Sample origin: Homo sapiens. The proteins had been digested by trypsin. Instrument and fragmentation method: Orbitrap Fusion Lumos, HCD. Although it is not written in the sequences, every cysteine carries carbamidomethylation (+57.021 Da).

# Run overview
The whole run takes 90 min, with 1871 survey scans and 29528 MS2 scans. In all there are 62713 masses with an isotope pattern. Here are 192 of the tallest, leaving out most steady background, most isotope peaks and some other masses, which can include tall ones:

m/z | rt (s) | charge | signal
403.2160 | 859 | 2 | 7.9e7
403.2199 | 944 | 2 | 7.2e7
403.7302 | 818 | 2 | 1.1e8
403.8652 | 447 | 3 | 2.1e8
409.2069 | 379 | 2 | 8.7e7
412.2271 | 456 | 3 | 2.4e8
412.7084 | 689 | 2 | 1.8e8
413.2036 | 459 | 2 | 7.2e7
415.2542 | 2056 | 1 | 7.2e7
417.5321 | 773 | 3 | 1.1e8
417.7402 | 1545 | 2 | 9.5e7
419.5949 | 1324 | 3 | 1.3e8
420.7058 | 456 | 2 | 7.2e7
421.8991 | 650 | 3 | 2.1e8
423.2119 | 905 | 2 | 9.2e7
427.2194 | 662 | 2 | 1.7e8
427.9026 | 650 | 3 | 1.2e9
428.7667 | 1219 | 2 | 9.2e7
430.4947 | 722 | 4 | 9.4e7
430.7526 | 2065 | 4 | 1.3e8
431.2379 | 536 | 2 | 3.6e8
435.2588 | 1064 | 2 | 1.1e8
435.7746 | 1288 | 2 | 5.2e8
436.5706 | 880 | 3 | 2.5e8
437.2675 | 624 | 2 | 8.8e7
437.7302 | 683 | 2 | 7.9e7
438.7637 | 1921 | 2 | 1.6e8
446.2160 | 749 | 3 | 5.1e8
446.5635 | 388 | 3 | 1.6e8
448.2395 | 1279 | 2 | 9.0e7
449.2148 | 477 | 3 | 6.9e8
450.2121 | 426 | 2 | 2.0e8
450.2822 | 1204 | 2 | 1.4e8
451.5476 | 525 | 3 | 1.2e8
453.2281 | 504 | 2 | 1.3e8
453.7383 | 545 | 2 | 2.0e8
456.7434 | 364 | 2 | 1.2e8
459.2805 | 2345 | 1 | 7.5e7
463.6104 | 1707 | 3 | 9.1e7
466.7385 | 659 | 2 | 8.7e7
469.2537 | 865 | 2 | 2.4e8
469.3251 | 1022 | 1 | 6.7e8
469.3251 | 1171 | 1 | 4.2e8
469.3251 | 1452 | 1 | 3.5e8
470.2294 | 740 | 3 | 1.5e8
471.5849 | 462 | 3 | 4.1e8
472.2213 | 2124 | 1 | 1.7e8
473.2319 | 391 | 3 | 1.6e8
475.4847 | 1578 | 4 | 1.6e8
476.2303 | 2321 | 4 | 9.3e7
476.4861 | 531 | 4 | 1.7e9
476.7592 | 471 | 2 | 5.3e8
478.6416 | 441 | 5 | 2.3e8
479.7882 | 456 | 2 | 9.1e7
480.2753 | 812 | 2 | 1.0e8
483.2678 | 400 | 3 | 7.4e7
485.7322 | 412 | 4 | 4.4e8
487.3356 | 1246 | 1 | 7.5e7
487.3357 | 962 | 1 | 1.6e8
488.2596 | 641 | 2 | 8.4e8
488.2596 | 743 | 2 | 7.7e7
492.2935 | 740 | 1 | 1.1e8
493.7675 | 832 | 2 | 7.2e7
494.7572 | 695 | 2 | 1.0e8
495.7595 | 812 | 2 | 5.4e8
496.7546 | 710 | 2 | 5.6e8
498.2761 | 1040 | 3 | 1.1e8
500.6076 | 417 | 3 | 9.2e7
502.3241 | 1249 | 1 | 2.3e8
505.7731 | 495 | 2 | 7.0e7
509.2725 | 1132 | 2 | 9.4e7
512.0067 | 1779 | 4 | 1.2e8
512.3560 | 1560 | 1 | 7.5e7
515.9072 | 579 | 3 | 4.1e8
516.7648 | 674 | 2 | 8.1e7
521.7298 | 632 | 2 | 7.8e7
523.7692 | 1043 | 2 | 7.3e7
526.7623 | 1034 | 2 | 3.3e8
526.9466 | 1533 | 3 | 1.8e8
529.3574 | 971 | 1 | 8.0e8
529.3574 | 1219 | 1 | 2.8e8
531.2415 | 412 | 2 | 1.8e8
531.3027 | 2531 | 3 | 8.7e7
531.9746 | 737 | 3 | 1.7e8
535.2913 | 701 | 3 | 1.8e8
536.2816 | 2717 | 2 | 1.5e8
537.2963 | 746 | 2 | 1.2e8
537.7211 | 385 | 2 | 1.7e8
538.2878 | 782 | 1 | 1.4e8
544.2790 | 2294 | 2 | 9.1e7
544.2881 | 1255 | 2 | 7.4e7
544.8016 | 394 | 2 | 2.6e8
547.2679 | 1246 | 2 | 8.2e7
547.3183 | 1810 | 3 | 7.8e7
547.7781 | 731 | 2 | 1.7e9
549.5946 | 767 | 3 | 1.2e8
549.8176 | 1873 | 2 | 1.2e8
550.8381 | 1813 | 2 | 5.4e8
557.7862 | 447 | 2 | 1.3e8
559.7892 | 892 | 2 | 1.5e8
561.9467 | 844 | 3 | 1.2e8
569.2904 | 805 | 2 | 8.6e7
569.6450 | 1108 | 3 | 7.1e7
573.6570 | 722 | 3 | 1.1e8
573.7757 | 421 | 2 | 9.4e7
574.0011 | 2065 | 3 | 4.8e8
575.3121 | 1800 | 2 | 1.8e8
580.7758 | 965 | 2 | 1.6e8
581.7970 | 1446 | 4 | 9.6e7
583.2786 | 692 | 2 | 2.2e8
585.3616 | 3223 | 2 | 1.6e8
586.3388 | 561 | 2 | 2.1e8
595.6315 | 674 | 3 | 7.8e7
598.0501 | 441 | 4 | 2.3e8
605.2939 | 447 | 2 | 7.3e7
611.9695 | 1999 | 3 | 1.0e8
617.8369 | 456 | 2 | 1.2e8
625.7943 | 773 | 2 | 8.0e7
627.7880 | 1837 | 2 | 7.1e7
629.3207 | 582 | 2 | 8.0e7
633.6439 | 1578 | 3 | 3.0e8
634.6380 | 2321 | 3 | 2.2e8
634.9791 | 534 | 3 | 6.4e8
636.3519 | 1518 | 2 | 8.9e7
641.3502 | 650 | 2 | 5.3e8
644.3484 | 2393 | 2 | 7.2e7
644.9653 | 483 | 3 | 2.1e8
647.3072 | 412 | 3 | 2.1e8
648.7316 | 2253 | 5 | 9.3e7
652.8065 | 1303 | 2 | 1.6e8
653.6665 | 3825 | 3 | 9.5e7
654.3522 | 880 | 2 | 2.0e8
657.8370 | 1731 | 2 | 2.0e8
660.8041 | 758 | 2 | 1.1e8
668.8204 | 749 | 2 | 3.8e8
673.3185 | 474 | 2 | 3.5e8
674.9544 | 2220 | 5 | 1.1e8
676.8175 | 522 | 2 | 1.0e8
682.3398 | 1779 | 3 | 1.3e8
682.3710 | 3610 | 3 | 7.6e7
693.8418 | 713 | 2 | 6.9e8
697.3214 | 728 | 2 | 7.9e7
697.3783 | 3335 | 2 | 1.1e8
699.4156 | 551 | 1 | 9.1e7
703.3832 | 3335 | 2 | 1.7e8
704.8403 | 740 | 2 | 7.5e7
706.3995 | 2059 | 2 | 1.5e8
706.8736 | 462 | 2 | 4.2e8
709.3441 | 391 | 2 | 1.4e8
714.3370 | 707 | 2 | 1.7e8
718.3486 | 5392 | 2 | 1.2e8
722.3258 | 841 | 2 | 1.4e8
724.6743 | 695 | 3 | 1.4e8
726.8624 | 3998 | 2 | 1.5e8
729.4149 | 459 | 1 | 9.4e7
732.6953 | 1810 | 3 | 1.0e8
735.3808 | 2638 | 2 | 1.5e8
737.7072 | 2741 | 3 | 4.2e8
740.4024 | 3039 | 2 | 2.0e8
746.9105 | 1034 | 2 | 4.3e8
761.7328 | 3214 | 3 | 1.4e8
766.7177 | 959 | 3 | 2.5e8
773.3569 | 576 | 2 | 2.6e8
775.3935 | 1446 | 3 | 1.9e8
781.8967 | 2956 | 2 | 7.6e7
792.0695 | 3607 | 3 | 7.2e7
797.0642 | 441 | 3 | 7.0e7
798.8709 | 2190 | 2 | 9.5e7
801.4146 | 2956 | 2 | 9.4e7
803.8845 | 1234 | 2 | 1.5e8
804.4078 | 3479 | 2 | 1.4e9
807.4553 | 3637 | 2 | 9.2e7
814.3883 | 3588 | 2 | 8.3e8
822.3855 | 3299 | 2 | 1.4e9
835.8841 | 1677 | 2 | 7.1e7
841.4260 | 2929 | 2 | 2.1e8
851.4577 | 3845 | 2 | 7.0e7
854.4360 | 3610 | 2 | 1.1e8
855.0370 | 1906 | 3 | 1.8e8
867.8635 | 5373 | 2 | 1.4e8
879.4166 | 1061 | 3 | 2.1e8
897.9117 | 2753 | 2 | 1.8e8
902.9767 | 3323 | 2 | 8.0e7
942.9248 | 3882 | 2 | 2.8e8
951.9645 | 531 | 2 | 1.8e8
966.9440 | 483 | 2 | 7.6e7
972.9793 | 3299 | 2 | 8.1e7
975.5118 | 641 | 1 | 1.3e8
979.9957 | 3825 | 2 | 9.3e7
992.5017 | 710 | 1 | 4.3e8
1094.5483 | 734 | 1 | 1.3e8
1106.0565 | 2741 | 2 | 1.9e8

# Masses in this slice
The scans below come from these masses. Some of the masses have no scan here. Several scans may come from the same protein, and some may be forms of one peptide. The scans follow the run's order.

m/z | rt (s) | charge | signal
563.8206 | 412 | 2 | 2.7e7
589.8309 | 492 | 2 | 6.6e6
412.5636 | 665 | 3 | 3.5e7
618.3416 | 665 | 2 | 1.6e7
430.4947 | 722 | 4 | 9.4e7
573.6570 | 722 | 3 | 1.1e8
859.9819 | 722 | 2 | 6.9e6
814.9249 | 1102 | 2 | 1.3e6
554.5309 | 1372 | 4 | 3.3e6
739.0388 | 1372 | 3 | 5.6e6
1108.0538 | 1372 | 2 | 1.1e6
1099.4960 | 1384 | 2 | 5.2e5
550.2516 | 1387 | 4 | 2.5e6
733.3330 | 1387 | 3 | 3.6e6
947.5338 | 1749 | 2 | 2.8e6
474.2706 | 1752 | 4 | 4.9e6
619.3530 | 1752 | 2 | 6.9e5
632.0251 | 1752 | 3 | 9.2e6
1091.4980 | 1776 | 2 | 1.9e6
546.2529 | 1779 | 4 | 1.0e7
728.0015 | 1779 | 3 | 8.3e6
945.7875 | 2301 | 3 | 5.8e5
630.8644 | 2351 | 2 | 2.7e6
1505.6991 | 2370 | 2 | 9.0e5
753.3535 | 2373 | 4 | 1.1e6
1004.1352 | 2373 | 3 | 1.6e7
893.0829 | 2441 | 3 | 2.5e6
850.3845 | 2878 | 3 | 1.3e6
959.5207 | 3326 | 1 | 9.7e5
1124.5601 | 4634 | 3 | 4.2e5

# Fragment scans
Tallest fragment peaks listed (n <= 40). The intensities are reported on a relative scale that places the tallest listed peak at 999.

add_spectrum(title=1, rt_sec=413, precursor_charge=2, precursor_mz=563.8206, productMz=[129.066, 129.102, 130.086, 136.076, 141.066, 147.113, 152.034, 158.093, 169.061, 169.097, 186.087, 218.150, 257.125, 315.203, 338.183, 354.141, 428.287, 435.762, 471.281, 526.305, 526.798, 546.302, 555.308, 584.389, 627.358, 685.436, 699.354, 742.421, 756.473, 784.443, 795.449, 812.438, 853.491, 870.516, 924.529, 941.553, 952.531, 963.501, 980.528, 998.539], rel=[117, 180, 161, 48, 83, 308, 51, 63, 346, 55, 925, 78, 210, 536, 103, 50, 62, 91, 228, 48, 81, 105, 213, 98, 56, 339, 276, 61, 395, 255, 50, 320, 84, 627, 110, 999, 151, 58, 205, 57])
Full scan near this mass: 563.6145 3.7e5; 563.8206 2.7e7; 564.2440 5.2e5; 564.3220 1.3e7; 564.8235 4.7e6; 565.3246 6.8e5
Fragment matches: 129.102 y1-H2O, 130.086 y1-NH3, 147.113 y1, 158.093 a2, 169.061 b2-NH3, 169.097 int. PA, 186.087 b2, 218.150 y2, 257.125 b3, 315.203 y3, 354.141 b4-NH3, 428.287 y4, 435.762 y8++, 471.281 y9++, 526.305 y10-H2O++, 526.798 y10-NH3++, 555.308 prec-NH3++, 584.389 y5, 685.436 y6, 699.354 b7, 756.473 y7, 784.443 a8, 812.438 b8, 853.491 y8-NH3, 870.516 y8, 924.529 y9-NH3, 941.553 y9, 952.531 a10, 963.501 b10-NH3, 980.528 b10
What it could be:
1. GQANATRIPAK, probability 99%
From: Microtubule-associated protein tau (MAPT, P10636)

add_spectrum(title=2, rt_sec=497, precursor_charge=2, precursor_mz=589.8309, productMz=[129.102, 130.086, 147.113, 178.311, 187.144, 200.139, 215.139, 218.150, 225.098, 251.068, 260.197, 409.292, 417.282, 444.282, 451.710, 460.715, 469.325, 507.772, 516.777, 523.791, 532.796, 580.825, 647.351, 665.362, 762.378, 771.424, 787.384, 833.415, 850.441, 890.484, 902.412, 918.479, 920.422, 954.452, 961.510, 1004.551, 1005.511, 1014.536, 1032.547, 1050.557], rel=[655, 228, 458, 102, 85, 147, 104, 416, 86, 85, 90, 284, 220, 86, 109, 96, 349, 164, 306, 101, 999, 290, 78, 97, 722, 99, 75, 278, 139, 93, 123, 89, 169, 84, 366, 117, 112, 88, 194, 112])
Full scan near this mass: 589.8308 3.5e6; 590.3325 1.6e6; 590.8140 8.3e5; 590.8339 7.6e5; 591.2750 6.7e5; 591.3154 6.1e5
Fragment matches: 129.102 y1-H2O, 130.086 y1-NH3, 147.113 y1, 187.144 a2, 200.139 y2-H2O, 215.139 b2, 218.150 y2, 417.282 y4, 507.772 b9-H2O++, 516.777 b9++, 580.825 prec-H2O++, 647.351 b5, 762.378 b6, 833.415 b7, 961.510 b8, 1004.551 a9, 1014.536 b9-H2O, 1032.547 b9
What it could be:
1. LTFREN(deam)AKAK, probability 99%
From: Microtubule-associated protein tau (MAPT, P10636)

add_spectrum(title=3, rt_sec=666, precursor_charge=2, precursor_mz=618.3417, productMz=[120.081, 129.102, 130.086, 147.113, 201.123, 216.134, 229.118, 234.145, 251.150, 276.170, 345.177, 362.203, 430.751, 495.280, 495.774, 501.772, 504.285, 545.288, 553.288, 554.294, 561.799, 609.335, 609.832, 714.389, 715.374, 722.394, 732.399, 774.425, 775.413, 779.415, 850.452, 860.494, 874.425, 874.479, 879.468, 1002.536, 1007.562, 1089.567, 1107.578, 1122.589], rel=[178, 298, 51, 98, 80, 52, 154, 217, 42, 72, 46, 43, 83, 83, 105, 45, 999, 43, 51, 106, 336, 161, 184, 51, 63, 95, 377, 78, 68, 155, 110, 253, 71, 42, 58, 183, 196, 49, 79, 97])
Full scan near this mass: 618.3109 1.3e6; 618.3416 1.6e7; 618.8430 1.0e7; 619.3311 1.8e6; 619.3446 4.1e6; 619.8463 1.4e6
Fragment matches: 120.081 F immonium, 129.102 y1-H2O, 130.086 y1-NH3, 147.113 y1, 201.123 a2, 216.134 y2-H2O, 229.118 b2, 234.145 y2, 276.170 int. FK, 345.177 y3-NH3, 362.203 y3, 430.751 y7++, 495.280 y8-H2O++, 495.774 y8-NH3++, 501.772 b8++, 504.285 b4, 545.288 b9++, 553.288 y9-NH3++, 561.799 y9++, 609.335 prec-H2O++, 609.832 prec-NH3++, 714.389 y6-H2O, 715.374 y6-NH3, 732.399 y6, 775.413 b6, 860.494 y7, 874.479 b7, 1002.536 b8, 1007.562 y8, 1089.567 b9, 1122.589 y9
What it could be:
1. LDFKDRVQSK, probability 99%
From: Microtubule-associated protein tau (MAPT, P10636)

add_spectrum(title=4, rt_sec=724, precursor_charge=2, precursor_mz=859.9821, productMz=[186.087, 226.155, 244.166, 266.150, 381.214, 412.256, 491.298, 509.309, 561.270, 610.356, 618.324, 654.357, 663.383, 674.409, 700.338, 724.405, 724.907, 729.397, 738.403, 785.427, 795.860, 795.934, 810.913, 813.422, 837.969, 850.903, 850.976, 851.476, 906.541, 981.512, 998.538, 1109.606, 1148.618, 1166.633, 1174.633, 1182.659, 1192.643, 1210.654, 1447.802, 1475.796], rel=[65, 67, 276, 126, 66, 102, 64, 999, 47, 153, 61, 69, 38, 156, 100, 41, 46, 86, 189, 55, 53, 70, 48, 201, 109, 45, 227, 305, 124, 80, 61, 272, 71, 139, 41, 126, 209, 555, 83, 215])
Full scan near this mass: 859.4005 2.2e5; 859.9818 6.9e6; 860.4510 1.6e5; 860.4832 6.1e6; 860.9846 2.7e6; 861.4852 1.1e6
Fragment matches: 186.087 b2, 226.155 y2-H2O, 244.166 y2, 266.150 int. PPA, 412.256 y4, 509.309 y5, 610.356 y6, 654.357 b13++, 674.409 y13++, 700.338 b7, 729.397 b15-H2O++, 738.403 b15++, 785.427 a8, 813.422 b8, 850.976 prec-H2O++, 851.476 prec-NH3++, 906.541 y9, 981.512 b10, 1109.606 b11, 1182.659 a12, 1192.643 b12-H2O, 1210.654 b12, 1447.802 a15, 1475.796 b15
What it could be:
1. GQAN(deam)ATRIPAKTPPAPK, probability 95%
From: Microtubule-associated protein tau (MAPT, P10636)

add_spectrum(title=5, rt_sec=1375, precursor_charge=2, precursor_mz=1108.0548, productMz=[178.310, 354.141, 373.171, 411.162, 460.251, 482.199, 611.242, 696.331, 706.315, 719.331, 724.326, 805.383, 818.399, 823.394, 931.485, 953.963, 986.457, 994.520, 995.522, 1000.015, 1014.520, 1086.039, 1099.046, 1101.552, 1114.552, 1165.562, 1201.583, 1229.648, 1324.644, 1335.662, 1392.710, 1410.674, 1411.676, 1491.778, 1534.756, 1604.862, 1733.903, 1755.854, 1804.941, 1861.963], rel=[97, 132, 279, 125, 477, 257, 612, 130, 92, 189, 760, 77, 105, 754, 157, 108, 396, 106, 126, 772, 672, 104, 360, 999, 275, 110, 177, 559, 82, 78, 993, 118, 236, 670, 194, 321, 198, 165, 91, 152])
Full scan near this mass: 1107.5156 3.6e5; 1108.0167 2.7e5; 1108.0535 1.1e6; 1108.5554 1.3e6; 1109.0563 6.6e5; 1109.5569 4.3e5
Fragment matches: 354.141 b3, 411.162 b4, 460.251 y4, 482.199 b5, 611.242 b6, 696.331 a7, 706.315 b7-H2O, 719.331 y7, 724.326 b7, 805.383 b8-H2O, 818.399 y8, 823.394 b8, 931.485 y18++, 986.457 b9, 1000.015 y19++, 1014.520 y10, 1099.046 prec-H2O++, 1101.552 y11, 1114.552 b10, 1201.583 b11, 1229.648 y12, 1392.710 y13, 1491.778 y14, 1604.862 y15, 1733.903 y16, 1755.854 b17, 1804.941 y17, 1861.963 y18
What it could be:
1. TDHGAEIVYKSPVVSGDTSPR, probability 99%
From: Microtubule-associated protein tau (MAPT, P10636)

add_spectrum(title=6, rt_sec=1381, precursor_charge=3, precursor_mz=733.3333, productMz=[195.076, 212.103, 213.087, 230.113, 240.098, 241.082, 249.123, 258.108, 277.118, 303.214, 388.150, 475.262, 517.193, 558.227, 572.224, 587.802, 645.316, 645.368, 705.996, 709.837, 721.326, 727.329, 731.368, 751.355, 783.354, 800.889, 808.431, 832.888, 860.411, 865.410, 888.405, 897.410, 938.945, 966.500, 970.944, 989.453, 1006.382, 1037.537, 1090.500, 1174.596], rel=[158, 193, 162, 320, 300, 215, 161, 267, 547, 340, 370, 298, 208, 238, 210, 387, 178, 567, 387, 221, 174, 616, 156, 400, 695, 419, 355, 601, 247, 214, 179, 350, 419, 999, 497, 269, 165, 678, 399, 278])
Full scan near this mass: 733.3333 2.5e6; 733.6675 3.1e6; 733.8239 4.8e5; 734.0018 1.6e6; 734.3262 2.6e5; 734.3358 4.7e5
Fragment matches: 230.113 a2, 240.098 b2-H2O, 241.082 b2-NH3, 249.123 int. EF-CO, 258.108 b2, 277.118 int. EF, 303.214 y2, 388.150 b3-NH3, 475.262 y4, 517.193 b4-NH3, 572.224 b9-H2O++, 587.802 y11++, 645.316 y12++, 645.368 y6, 709.837 y13++, 727.329 prec-H2O+++, 751.355 y14-CH4SO++, 783.354 y14++, 800.889 y15-CH4SO++, 808.431 y7, 832.888 y15++, 865.410 y16-CH4SO++, 888.405 y16-H2O++, 897.410 y16++, 938.945 y17-CH4SO++, 966.500 y9, 970.944 y17++, 1006.382 b8-H2O, 1037.537 y10, 1174.596 y11
What it could be:
1. QEFEVM(ox)EDHAGTYGLGDRK, probability 99%
From: Microtubule-associated protein tau (MAPT, P10636)
Probably co-isolated: NDFTEEEEAQVR, charge 2, m/z 733.82; its peaks: 731.368 y6, 860.411 y7, 989.453 y8, 1090.500 y9

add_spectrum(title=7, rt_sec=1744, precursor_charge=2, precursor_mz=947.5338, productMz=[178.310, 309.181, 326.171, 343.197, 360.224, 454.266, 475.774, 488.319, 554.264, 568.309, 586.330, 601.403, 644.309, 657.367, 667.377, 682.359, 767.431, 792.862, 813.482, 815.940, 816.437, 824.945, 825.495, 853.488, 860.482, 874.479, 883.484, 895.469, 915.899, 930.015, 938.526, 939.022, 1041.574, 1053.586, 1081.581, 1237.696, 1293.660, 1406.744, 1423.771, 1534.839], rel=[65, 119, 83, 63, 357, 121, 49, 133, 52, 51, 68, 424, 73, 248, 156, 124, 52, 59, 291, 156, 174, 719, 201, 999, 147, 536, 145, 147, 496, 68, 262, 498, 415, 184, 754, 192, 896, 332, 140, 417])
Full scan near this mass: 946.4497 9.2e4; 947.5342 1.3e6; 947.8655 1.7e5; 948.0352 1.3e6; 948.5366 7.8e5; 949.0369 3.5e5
Fragment matches: 326.171 int. PDL, 343.197 y3-NH3, 360.224 y3, 454.266 int. PDLK, 475.774 b9++, 488.319 y4, 554.264 int. PMPDL, 568.309 int. PDLKN, 586.330 b5, 601.403 y5, 657.367 b6, 667.377 int. PDLKNV, 682.359 int. PMPDLK, 813.482 y7, 815.940 b15-H2O++, 816.437 b15-NH3++, 824.945 b15++, 825.495 a8, 853.488 b8, 874.479 b16++, 938.526 prec-H2O++, 939.022 prec-NH3++, 1041.574 y9, 1053.586 a10, 1081.581 b10, 1237.696 y11, 1293.660 b12, 1406.744 b13, 1534.839 b14
What it could be:
1. SRLQTAPVPMPDLKNVK, probability 99%
From: Microtubule-associated protein tau (MAPT, P10636)

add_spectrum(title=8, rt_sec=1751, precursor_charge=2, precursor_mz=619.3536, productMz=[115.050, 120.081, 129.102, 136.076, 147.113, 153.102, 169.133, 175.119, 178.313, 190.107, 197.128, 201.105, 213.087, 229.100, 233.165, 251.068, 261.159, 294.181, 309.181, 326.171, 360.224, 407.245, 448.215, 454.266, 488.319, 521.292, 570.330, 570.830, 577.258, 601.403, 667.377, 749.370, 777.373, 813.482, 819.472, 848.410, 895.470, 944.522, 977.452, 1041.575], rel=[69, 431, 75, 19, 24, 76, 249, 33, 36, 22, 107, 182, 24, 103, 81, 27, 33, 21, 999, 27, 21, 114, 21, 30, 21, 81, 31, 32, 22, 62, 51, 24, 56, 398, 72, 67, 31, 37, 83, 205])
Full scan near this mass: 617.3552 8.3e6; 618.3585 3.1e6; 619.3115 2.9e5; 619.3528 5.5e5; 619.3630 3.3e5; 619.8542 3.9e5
Compared with scan 7, this peptide measures about 656.36 Da lighter. The peaks in common include that scan's y3, y4, y5, y7 and y9. Shifted by that mass: that scan's b8 to 197.128 (b2 here).
Fragment matches: 129.102 y1-H2O, 147.113 y1, 169.133 a2, 197.128 b2, 294.181 b3, 326.171 int. PDL, 360.224 y3, 407.245 y7++, 454.266 int. PDLK, 488.319 y4, 521.292 y9++, 570.830 y10++, 601.403 y5, 667.377 int. PDLKNV, 813.482 y7, 944.522 y8, 1041.575 y9
What it could be:
1. PVPMPDLKNVK, probability 99%
From: Microtubule-associated protein tau (MAPT, P10636)

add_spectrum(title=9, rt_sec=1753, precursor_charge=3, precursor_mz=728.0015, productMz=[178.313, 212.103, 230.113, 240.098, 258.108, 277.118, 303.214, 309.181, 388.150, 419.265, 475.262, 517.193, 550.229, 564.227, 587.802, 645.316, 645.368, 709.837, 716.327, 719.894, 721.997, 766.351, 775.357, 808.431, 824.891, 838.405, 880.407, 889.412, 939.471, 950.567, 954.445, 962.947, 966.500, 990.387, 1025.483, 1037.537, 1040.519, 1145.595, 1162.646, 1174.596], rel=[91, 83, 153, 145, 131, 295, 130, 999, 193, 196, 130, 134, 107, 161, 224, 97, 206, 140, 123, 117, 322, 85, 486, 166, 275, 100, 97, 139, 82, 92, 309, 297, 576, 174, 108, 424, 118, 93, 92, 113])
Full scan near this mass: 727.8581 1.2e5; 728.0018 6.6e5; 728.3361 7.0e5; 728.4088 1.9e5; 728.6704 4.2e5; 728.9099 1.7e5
Against scan 6, the neutral mass is about 16.00 Da lighter. Recurring here: scan 6's y6, y7, y9, y10, y11, y11++, y12++ and y13++. Moved by the same mass, divided by the ion's charge: that scan's y14++ to 775.357, y15++ to 824.891, y16++ to 889.412, y17++ to 962.947.
Fragment matches: 230.113 a2, 240.098 b2-H2O, 258.108 b2, 277.118 int. EF, 303.214 y2, 388.150 b3-NH3, 475.262 y4, 517.193 b4-NH3, 564.227 b9-H2O++, 587.802 y11++, 645.316 y12++, 645.368 y6, 709.837 y13++, 721.997 prec-H2O+++, 766.351 y14-H2O++, 775.357 y14++, 808.431 y7, 824.891 y15++, 880.407 y16-H2O++, 889.412 y16++, 962.947 y17++, 966.500 y9, 990.387 b8-H2O, 1037.537 y10, 1174.596 y11
What it could be:
1. QEFEVMEDHAGTYGLGDRK, probability 99%
From: Microtubule-associated protein tau (MAPT, P10636)

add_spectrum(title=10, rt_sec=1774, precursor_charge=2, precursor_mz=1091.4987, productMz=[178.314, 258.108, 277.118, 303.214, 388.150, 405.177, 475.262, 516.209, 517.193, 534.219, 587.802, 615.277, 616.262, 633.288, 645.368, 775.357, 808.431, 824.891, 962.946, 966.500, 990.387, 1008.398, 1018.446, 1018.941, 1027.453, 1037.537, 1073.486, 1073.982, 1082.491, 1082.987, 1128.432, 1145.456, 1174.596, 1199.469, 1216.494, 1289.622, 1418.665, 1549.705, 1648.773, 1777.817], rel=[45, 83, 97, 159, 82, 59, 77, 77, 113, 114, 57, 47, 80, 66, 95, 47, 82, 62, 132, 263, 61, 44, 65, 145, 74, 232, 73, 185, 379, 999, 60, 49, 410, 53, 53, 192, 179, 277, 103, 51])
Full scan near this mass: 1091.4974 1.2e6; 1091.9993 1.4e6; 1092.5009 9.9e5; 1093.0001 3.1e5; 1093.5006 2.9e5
The same neutral mass as scan 9, in a different charge state and at about the same time. The peaks in common include scan 9's y7, y9, y10, y11, y11++, y14++, y15++ and y17++.
Fragment matches: 258.108 b2, 277.118 int. EF, 303.214 y2, 388.150 b3-NH3, 405.177 b3, 475.262 y4, 516.209 b4-H2O, 517.193 b4-NH3, 534.219 b4, 587.802 y11++, 615.277 b5-H2O, 616.262 b5-NH3, 633.288 b5, 645.368 y6, 775.357 y14++, 808.431 y7, 824.891 y15++, 962.946 y17++, 966.500 y9, 990.387 b8-H2O, 1008.398 b8, 1018.446 b18++, 1018.941 b18++ 13C, 1037.537 y10, 1082.491 prec-H2O++, 1082.987 prec-NH3++, 1128.432 b9-NH3, 1145.456 b9, 1174.596 y11, 1199.469 b10-NH3, 1216.494 b10, 1289.622 y12, 1418.665 y13, 1549.705 y14, 1648.773 y15, 1777.817 y16
What it could be:
1. QEFEVMEDHAGTYGLGDRK, probability 99%
From: Microtubule-associated protein tau (MAPT, P10636)

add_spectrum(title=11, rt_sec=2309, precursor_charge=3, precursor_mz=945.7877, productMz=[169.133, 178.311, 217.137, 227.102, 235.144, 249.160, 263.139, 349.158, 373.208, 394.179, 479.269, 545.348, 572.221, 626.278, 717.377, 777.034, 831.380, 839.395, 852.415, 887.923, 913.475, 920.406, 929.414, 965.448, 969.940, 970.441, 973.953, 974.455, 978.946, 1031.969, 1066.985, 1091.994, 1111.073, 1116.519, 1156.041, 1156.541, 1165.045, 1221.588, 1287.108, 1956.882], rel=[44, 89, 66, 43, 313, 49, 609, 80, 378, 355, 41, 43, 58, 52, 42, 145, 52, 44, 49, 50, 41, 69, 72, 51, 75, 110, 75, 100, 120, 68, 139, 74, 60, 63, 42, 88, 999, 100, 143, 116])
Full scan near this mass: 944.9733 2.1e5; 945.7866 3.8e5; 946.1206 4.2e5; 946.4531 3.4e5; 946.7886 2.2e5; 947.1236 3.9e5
Fragment matches: 227.102 int. PE, 235.144 a2, 263.139 b2, 373.208 y3, 394.179 b3, 626.278 int. PVADQD, 717.377 y7, 852.415 y14++, 965.448 y16-NH3++, 973.953 y16++, 974.455 y16++ 13C, 1066.985 y18++, 1116.519 y19++, 1156.041 y20-H2O++, 1156.541 y20-NH3++, 1165.045 y20++, 1221.588 y21++, 1287.108 y22++
What it could be:
1. YVMLPVADQDQCIRHYEGSTVPEK, probability 90%
From: Haptoglobin (HP, P00738)

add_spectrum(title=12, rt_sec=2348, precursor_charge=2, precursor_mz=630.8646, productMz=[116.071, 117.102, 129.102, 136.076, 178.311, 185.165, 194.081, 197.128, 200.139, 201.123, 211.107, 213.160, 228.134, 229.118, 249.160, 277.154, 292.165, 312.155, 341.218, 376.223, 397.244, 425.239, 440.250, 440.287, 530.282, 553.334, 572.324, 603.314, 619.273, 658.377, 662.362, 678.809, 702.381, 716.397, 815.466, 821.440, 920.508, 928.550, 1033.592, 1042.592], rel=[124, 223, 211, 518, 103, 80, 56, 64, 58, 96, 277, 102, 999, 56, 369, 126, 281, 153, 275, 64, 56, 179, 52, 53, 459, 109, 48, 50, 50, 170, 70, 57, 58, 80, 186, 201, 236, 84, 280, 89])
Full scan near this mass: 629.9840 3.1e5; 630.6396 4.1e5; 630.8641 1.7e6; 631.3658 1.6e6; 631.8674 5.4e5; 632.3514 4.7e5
Fragment matches: 136.076 Y immonium, 185.165 int. IV-CO, 197.128 int. PV, 200.139 a2, 201.123 y2-H2O, 211.107 b2-NH3, 213.160 int. IV, 228.134 b2, 229.118 int. DL, 292.165 int. YK, 312.155 int. PVD, 341.218 b3, 376.223 int. IVY, 425.239 int. PVDL, 440.250 int. KPVD, 440.287 b4, 530.282 y5, 572.324 y10-H2O++, 658.377 y6, 821.440 y7, 920.508 y8, 1033.592 y9, 1042.592 b9
What it could be:
1. VQIVYKPVDLS, probability 99%
From: Microtubule-associated protein tau (MAPT, P10636)

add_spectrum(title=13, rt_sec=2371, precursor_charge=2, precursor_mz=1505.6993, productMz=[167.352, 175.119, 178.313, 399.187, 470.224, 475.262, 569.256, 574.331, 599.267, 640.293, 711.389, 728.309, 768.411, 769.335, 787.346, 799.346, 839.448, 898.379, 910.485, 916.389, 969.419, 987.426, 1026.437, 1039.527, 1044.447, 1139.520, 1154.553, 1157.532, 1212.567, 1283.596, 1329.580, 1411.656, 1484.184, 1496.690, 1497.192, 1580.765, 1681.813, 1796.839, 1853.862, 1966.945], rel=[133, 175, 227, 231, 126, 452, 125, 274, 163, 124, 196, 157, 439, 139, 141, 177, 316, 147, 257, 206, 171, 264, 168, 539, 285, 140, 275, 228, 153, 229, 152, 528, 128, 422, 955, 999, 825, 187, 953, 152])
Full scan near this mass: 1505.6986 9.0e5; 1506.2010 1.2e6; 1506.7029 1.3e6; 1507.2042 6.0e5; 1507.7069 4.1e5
Fragment matches: 175.119 y1, 399.187 int. PTAE, 470.224 int. PTAEA, 475.262 y4, 569.256 b6-H2O, 574.331 y5, 599.267 int. PTAEAE, 640.293 b7-H2O, 711.389 y6, 768.411 y7, 769.335 b8-H2O, 787.346 b8, 839.448 y8, 898.379 b9-H2O, 910.485 y9, 916.389 b9, 969.419 b10-H2O, 987.426 b10, 1026.437 b11-H2O, 1039.527 y10, 1044.447 b11, 1139.520 b12-H2O, 1154.553 y11, 1157.532 b12, 1212.567 y24++, 1283.596 y12, 1329.580 b14, 1411.656 y28++, 1496.690 prec-H2O++, 1497.192 prec-NH3++, 1580.765 y15, 1681.813 y16, 1796.839 y17, 1853.862 y18, 1966.945 y19
What it could be:
1. STPTAEAEEAGIGDTPSLEDEAAGHVTQAR, probability 99%
From: a variant or close relative of Microtubule-associated protein tau (MAPT, P10636)

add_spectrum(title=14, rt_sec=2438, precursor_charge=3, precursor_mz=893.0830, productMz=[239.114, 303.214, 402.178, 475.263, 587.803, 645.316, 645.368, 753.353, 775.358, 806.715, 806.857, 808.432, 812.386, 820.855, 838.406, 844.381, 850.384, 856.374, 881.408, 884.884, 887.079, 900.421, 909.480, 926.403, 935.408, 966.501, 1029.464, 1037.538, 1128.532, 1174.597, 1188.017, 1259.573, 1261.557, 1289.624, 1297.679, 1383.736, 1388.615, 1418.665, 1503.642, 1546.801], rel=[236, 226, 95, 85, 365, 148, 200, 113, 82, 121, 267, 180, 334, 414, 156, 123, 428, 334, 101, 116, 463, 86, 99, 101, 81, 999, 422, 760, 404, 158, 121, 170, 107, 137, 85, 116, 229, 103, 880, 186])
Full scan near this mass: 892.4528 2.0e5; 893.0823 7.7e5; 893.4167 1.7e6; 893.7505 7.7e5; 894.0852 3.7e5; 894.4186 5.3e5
Relative to scan 10, this peptide measures about 495.24 Da heavier. Recurring here: that scan's y7, y9, y10, y11, y11++, y12, y13 and y14++. Moved by the same mass: scan 10's b2 to 753.353 (b6 here), b3 to 900.421 (b7 here), b4 to 1029.464 (b8 here), b5 to 1128.532 (b9 here), b8 to 1503.642 (b12 here).
Fragment matches: 303.214 y2, 475.263 y4, 587.803 y11++, 645.316 y12++, 645.368 y6, 753.353 b6, 775.358 y14++, 808.432 y7, 812.386 y21+++, 820.855 b13++, 856.374 b14++, 884.884 b15++, 887.079 prec-H2O+++, 900.421 b7, 909.480 y8, 926.403 b16-H2O++, 935.408 b16++, 966.501 y9, 1029.464 b8, 1037.538 y10, 1128.532 b9, 1174.597 y11, 1188.017 b21++, 1259.573 b10, 1289.624 y12, 1388.615 b11, 1418.665 y13, 1503.642 b12
What it could be:
1. (ac)-AEPRQEFEVMEDHAGTYGLGDRK, probability 99%
From: Microtubule-associated protein tau (MAPT, P10636)

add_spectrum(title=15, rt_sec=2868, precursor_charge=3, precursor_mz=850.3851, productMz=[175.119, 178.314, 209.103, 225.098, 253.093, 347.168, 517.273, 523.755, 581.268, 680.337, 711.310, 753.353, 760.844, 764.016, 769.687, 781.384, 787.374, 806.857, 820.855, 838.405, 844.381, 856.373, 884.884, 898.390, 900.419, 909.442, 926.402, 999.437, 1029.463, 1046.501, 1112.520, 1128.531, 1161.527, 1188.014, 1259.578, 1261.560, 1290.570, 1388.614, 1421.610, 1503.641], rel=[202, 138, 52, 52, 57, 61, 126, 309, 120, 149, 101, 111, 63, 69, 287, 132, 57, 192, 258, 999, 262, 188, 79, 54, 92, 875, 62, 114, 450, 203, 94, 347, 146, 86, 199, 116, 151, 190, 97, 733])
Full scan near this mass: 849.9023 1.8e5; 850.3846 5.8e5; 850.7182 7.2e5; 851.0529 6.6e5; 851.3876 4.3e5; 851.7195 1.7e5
Compared with scan 14, the neutral mass is about 128.09 Da lighter. Shared peaks include scan 14's b9, b10, b11, b12, b13++, b14++, b15++ and b21++. Moved by the same mass: scan 14's y2 to 175.119 (y1 here), y4 to 347.168 (y3 here), y6 to 517.273 (y5 here), y7 to 680.337 (y6 here), y8 to 781.384 (y7 here).
Fragment matches: 175.119 y1, 209.103 int. HA, 225.098 int. DH-CO, 253.093 int. DH, 347.168 y3, 517.273 y5, 523.755 y10++, 581.268 y11++, 680.337 y6, 711.310 y13++, 753.353 b6, 760.844 y14++, 769.687 y20+++, 781.384 y7, 787.374 int. PRQEFE, 820.855 b13++, 838.405 y8, 844.381 prec-H2O+++, 856.373 b14++, 884.884 b15++, 900.419 b7, 909.442 y9, 926.402 b16-H2O++, 1029.463 b8, 1046.501 y10, 1128.531 b9, 1161.527 y11, 1188.014 b21++, 1259.578 b10, 1290.570 y12, 1388.614 b11, 1421.610 y13, 1503.641 b12
What it could be:
1. (ac)-AEPRQEFEVMEDHAGTYGLGDR, probability 99%
From: Microtubule-associated protein tau (MAPT, P10636)

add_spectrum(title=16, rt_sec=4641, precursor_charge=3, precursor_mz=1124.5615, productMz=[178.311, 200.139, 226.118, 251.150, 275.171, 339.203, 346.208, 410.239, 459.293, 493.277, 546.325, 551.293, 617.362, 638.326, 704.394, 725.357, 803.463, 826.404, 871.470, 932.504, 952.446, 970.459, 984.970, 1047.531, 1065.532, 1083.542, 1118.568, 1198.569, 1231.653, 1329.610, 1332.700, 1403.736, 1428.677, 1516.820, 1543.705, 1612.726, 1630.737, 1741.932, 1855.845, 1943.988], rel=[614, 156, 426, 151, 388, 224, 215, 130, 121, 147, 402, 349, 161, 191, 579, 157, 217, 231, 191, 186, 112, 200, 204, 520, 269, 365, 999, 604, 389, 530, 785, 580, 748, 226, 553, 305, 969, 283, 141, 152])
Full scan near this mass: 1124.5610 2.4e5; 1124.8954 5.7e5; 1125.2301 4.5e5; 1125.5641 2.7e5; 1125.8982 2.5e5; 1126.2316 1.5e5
Fragment matches: 200.139 int. AK, 226.118 int. PQ, 251.150 b2, 275.171 y2, 339.203 int. PQL, 346.208 y3, 410.239 int. PQLA, 459.293 y4, 546.325 y5, 551.293 b5, 617.362 y6, 638.326 b6, 704.394 y7, 725.357 b7, 803.463 y8, 826.404 b8, 871.470 y17++, 932.504 y9, 952.446 b10-H2O, 970.459 b10, 984.970 b19++, 1047.531 y10, 1065.532 b11-H2O, 1083.542 b11, 1118.568 y11, 1198.569 b12, 1231.653 y12, 1329.610 b13, 1332.700 y13, 1403.736 y14, 1428.677 b14, 1516.820 y15, 1543.705 b15, 1612.726 b16-H2O, 1630.737 b16, 1741.932 y17, 1855.845 b18, 1943.988 y19
What it could be:
1. HLSNVSSTGSIDMVDSPQLATLADEVSASLAKQ, probability 99%
From: Microtubule-associated protein tau (MAPT, P10636)

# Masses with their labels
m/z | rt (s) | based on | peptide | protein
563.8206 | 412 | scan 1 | GQANATRIPAK | MAPT
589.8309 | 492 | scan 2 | LTFREN(deam)AKAK | MAPT
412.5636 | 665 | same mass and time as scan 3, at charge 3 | LDFKDRVQSK | MAPT
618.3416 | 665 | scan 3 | LDFKDRVQSK | MAPT
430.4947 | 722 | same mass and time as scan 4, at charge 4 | GQAN(deam)ATRIPAKTPPAPK | MAPT
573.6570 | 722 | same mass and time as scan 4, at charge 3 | GQAN(deam)ATRIPAKTPPAPK | MAPT
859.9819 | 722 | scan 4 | GQAN(deam)ATRIPAKTPPAPK | MAPT
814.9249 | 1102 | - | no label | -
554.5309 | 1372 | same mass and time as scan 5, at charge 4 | TDHGAEIVYKSPVVSGDTSPR | MAPT
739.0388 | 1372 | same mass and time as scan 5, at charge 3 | TDHGAEIVYKSPVVSGDTSPR | MAPT
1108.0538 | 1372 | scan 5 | TDHGAEIVYKSPVVSGDTSPR | MAPT
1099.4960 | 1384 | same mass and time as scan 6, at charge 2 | QEFEVM(ox)EDHAGTYGLGDRK | MAPT
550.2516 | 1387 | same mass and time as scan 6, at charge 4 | QEFEVM(ox)EDHAGTYGLGDRK | MAPT
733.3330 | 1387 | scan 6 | QEFEVM(ox)EDHAGTYGLGDRK | MAPT
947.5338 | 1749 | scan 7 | SRLQTAPVPMPDLKNVK | MAPT
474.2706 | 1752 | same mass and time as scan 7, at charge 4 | SRLQTAPVPMPDLKNVK | MAPT
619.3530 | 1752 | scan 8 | PVPMPDLKNVK | MAPT
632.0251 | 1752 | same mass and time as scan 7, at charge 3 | SRLQTAPVPMPDLKNVK | MAPT
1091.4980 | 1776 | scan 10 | QEFEVMEDHAGTYGLGDRK | MAPT
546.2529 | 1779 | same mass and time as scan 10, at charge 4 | QEFEVMEDHAGTYGLGDRK | MAPT
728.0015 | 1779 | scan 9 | QEFEVMEDHAGTYGLGDRK | MAPT
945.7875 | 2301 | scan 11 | YVMLPVADQDQCIRHYEGSTVPEK | HP
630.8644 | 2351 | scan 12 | VQIVYKPVDLS | MAPT
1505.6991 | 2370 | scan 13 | STPTAEAEEAGIGDTPSLEDEAAGHVTQAR | a variant or close relative of MAPT
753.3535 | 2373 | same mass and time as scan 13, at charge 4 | STPTAEAEEAGIGDTPSLEDEAAGHVTQAR | a variant or close relative of MAPT
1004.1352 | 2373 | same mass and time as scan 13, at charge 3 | STPTAEAEEAGIGDTPSLEDEAAGHVTQAR | a variant or close relative of MAPT
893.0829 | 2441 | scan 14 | (ac)-AEPRQEFEVMEDHAGTYGLGDRK | MAPT
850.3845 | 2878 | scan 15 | (ac)-AEPRQEFEVMEDHAGTYGLGDR | MAPT
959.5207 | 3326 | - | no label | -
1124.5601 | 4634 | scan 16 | HLSNVSSTGSIDMVDSPQLATLADEVSASLAKQ | MAPT

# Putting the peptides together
- Scans 1, 2, 3, 4, 5, 6, 7, 8, 9, 10, 12, 13, 14, 15 and 16: 13 peptides of Microtubule-associated protein tau (MAPT, P10636) or of its close relatives.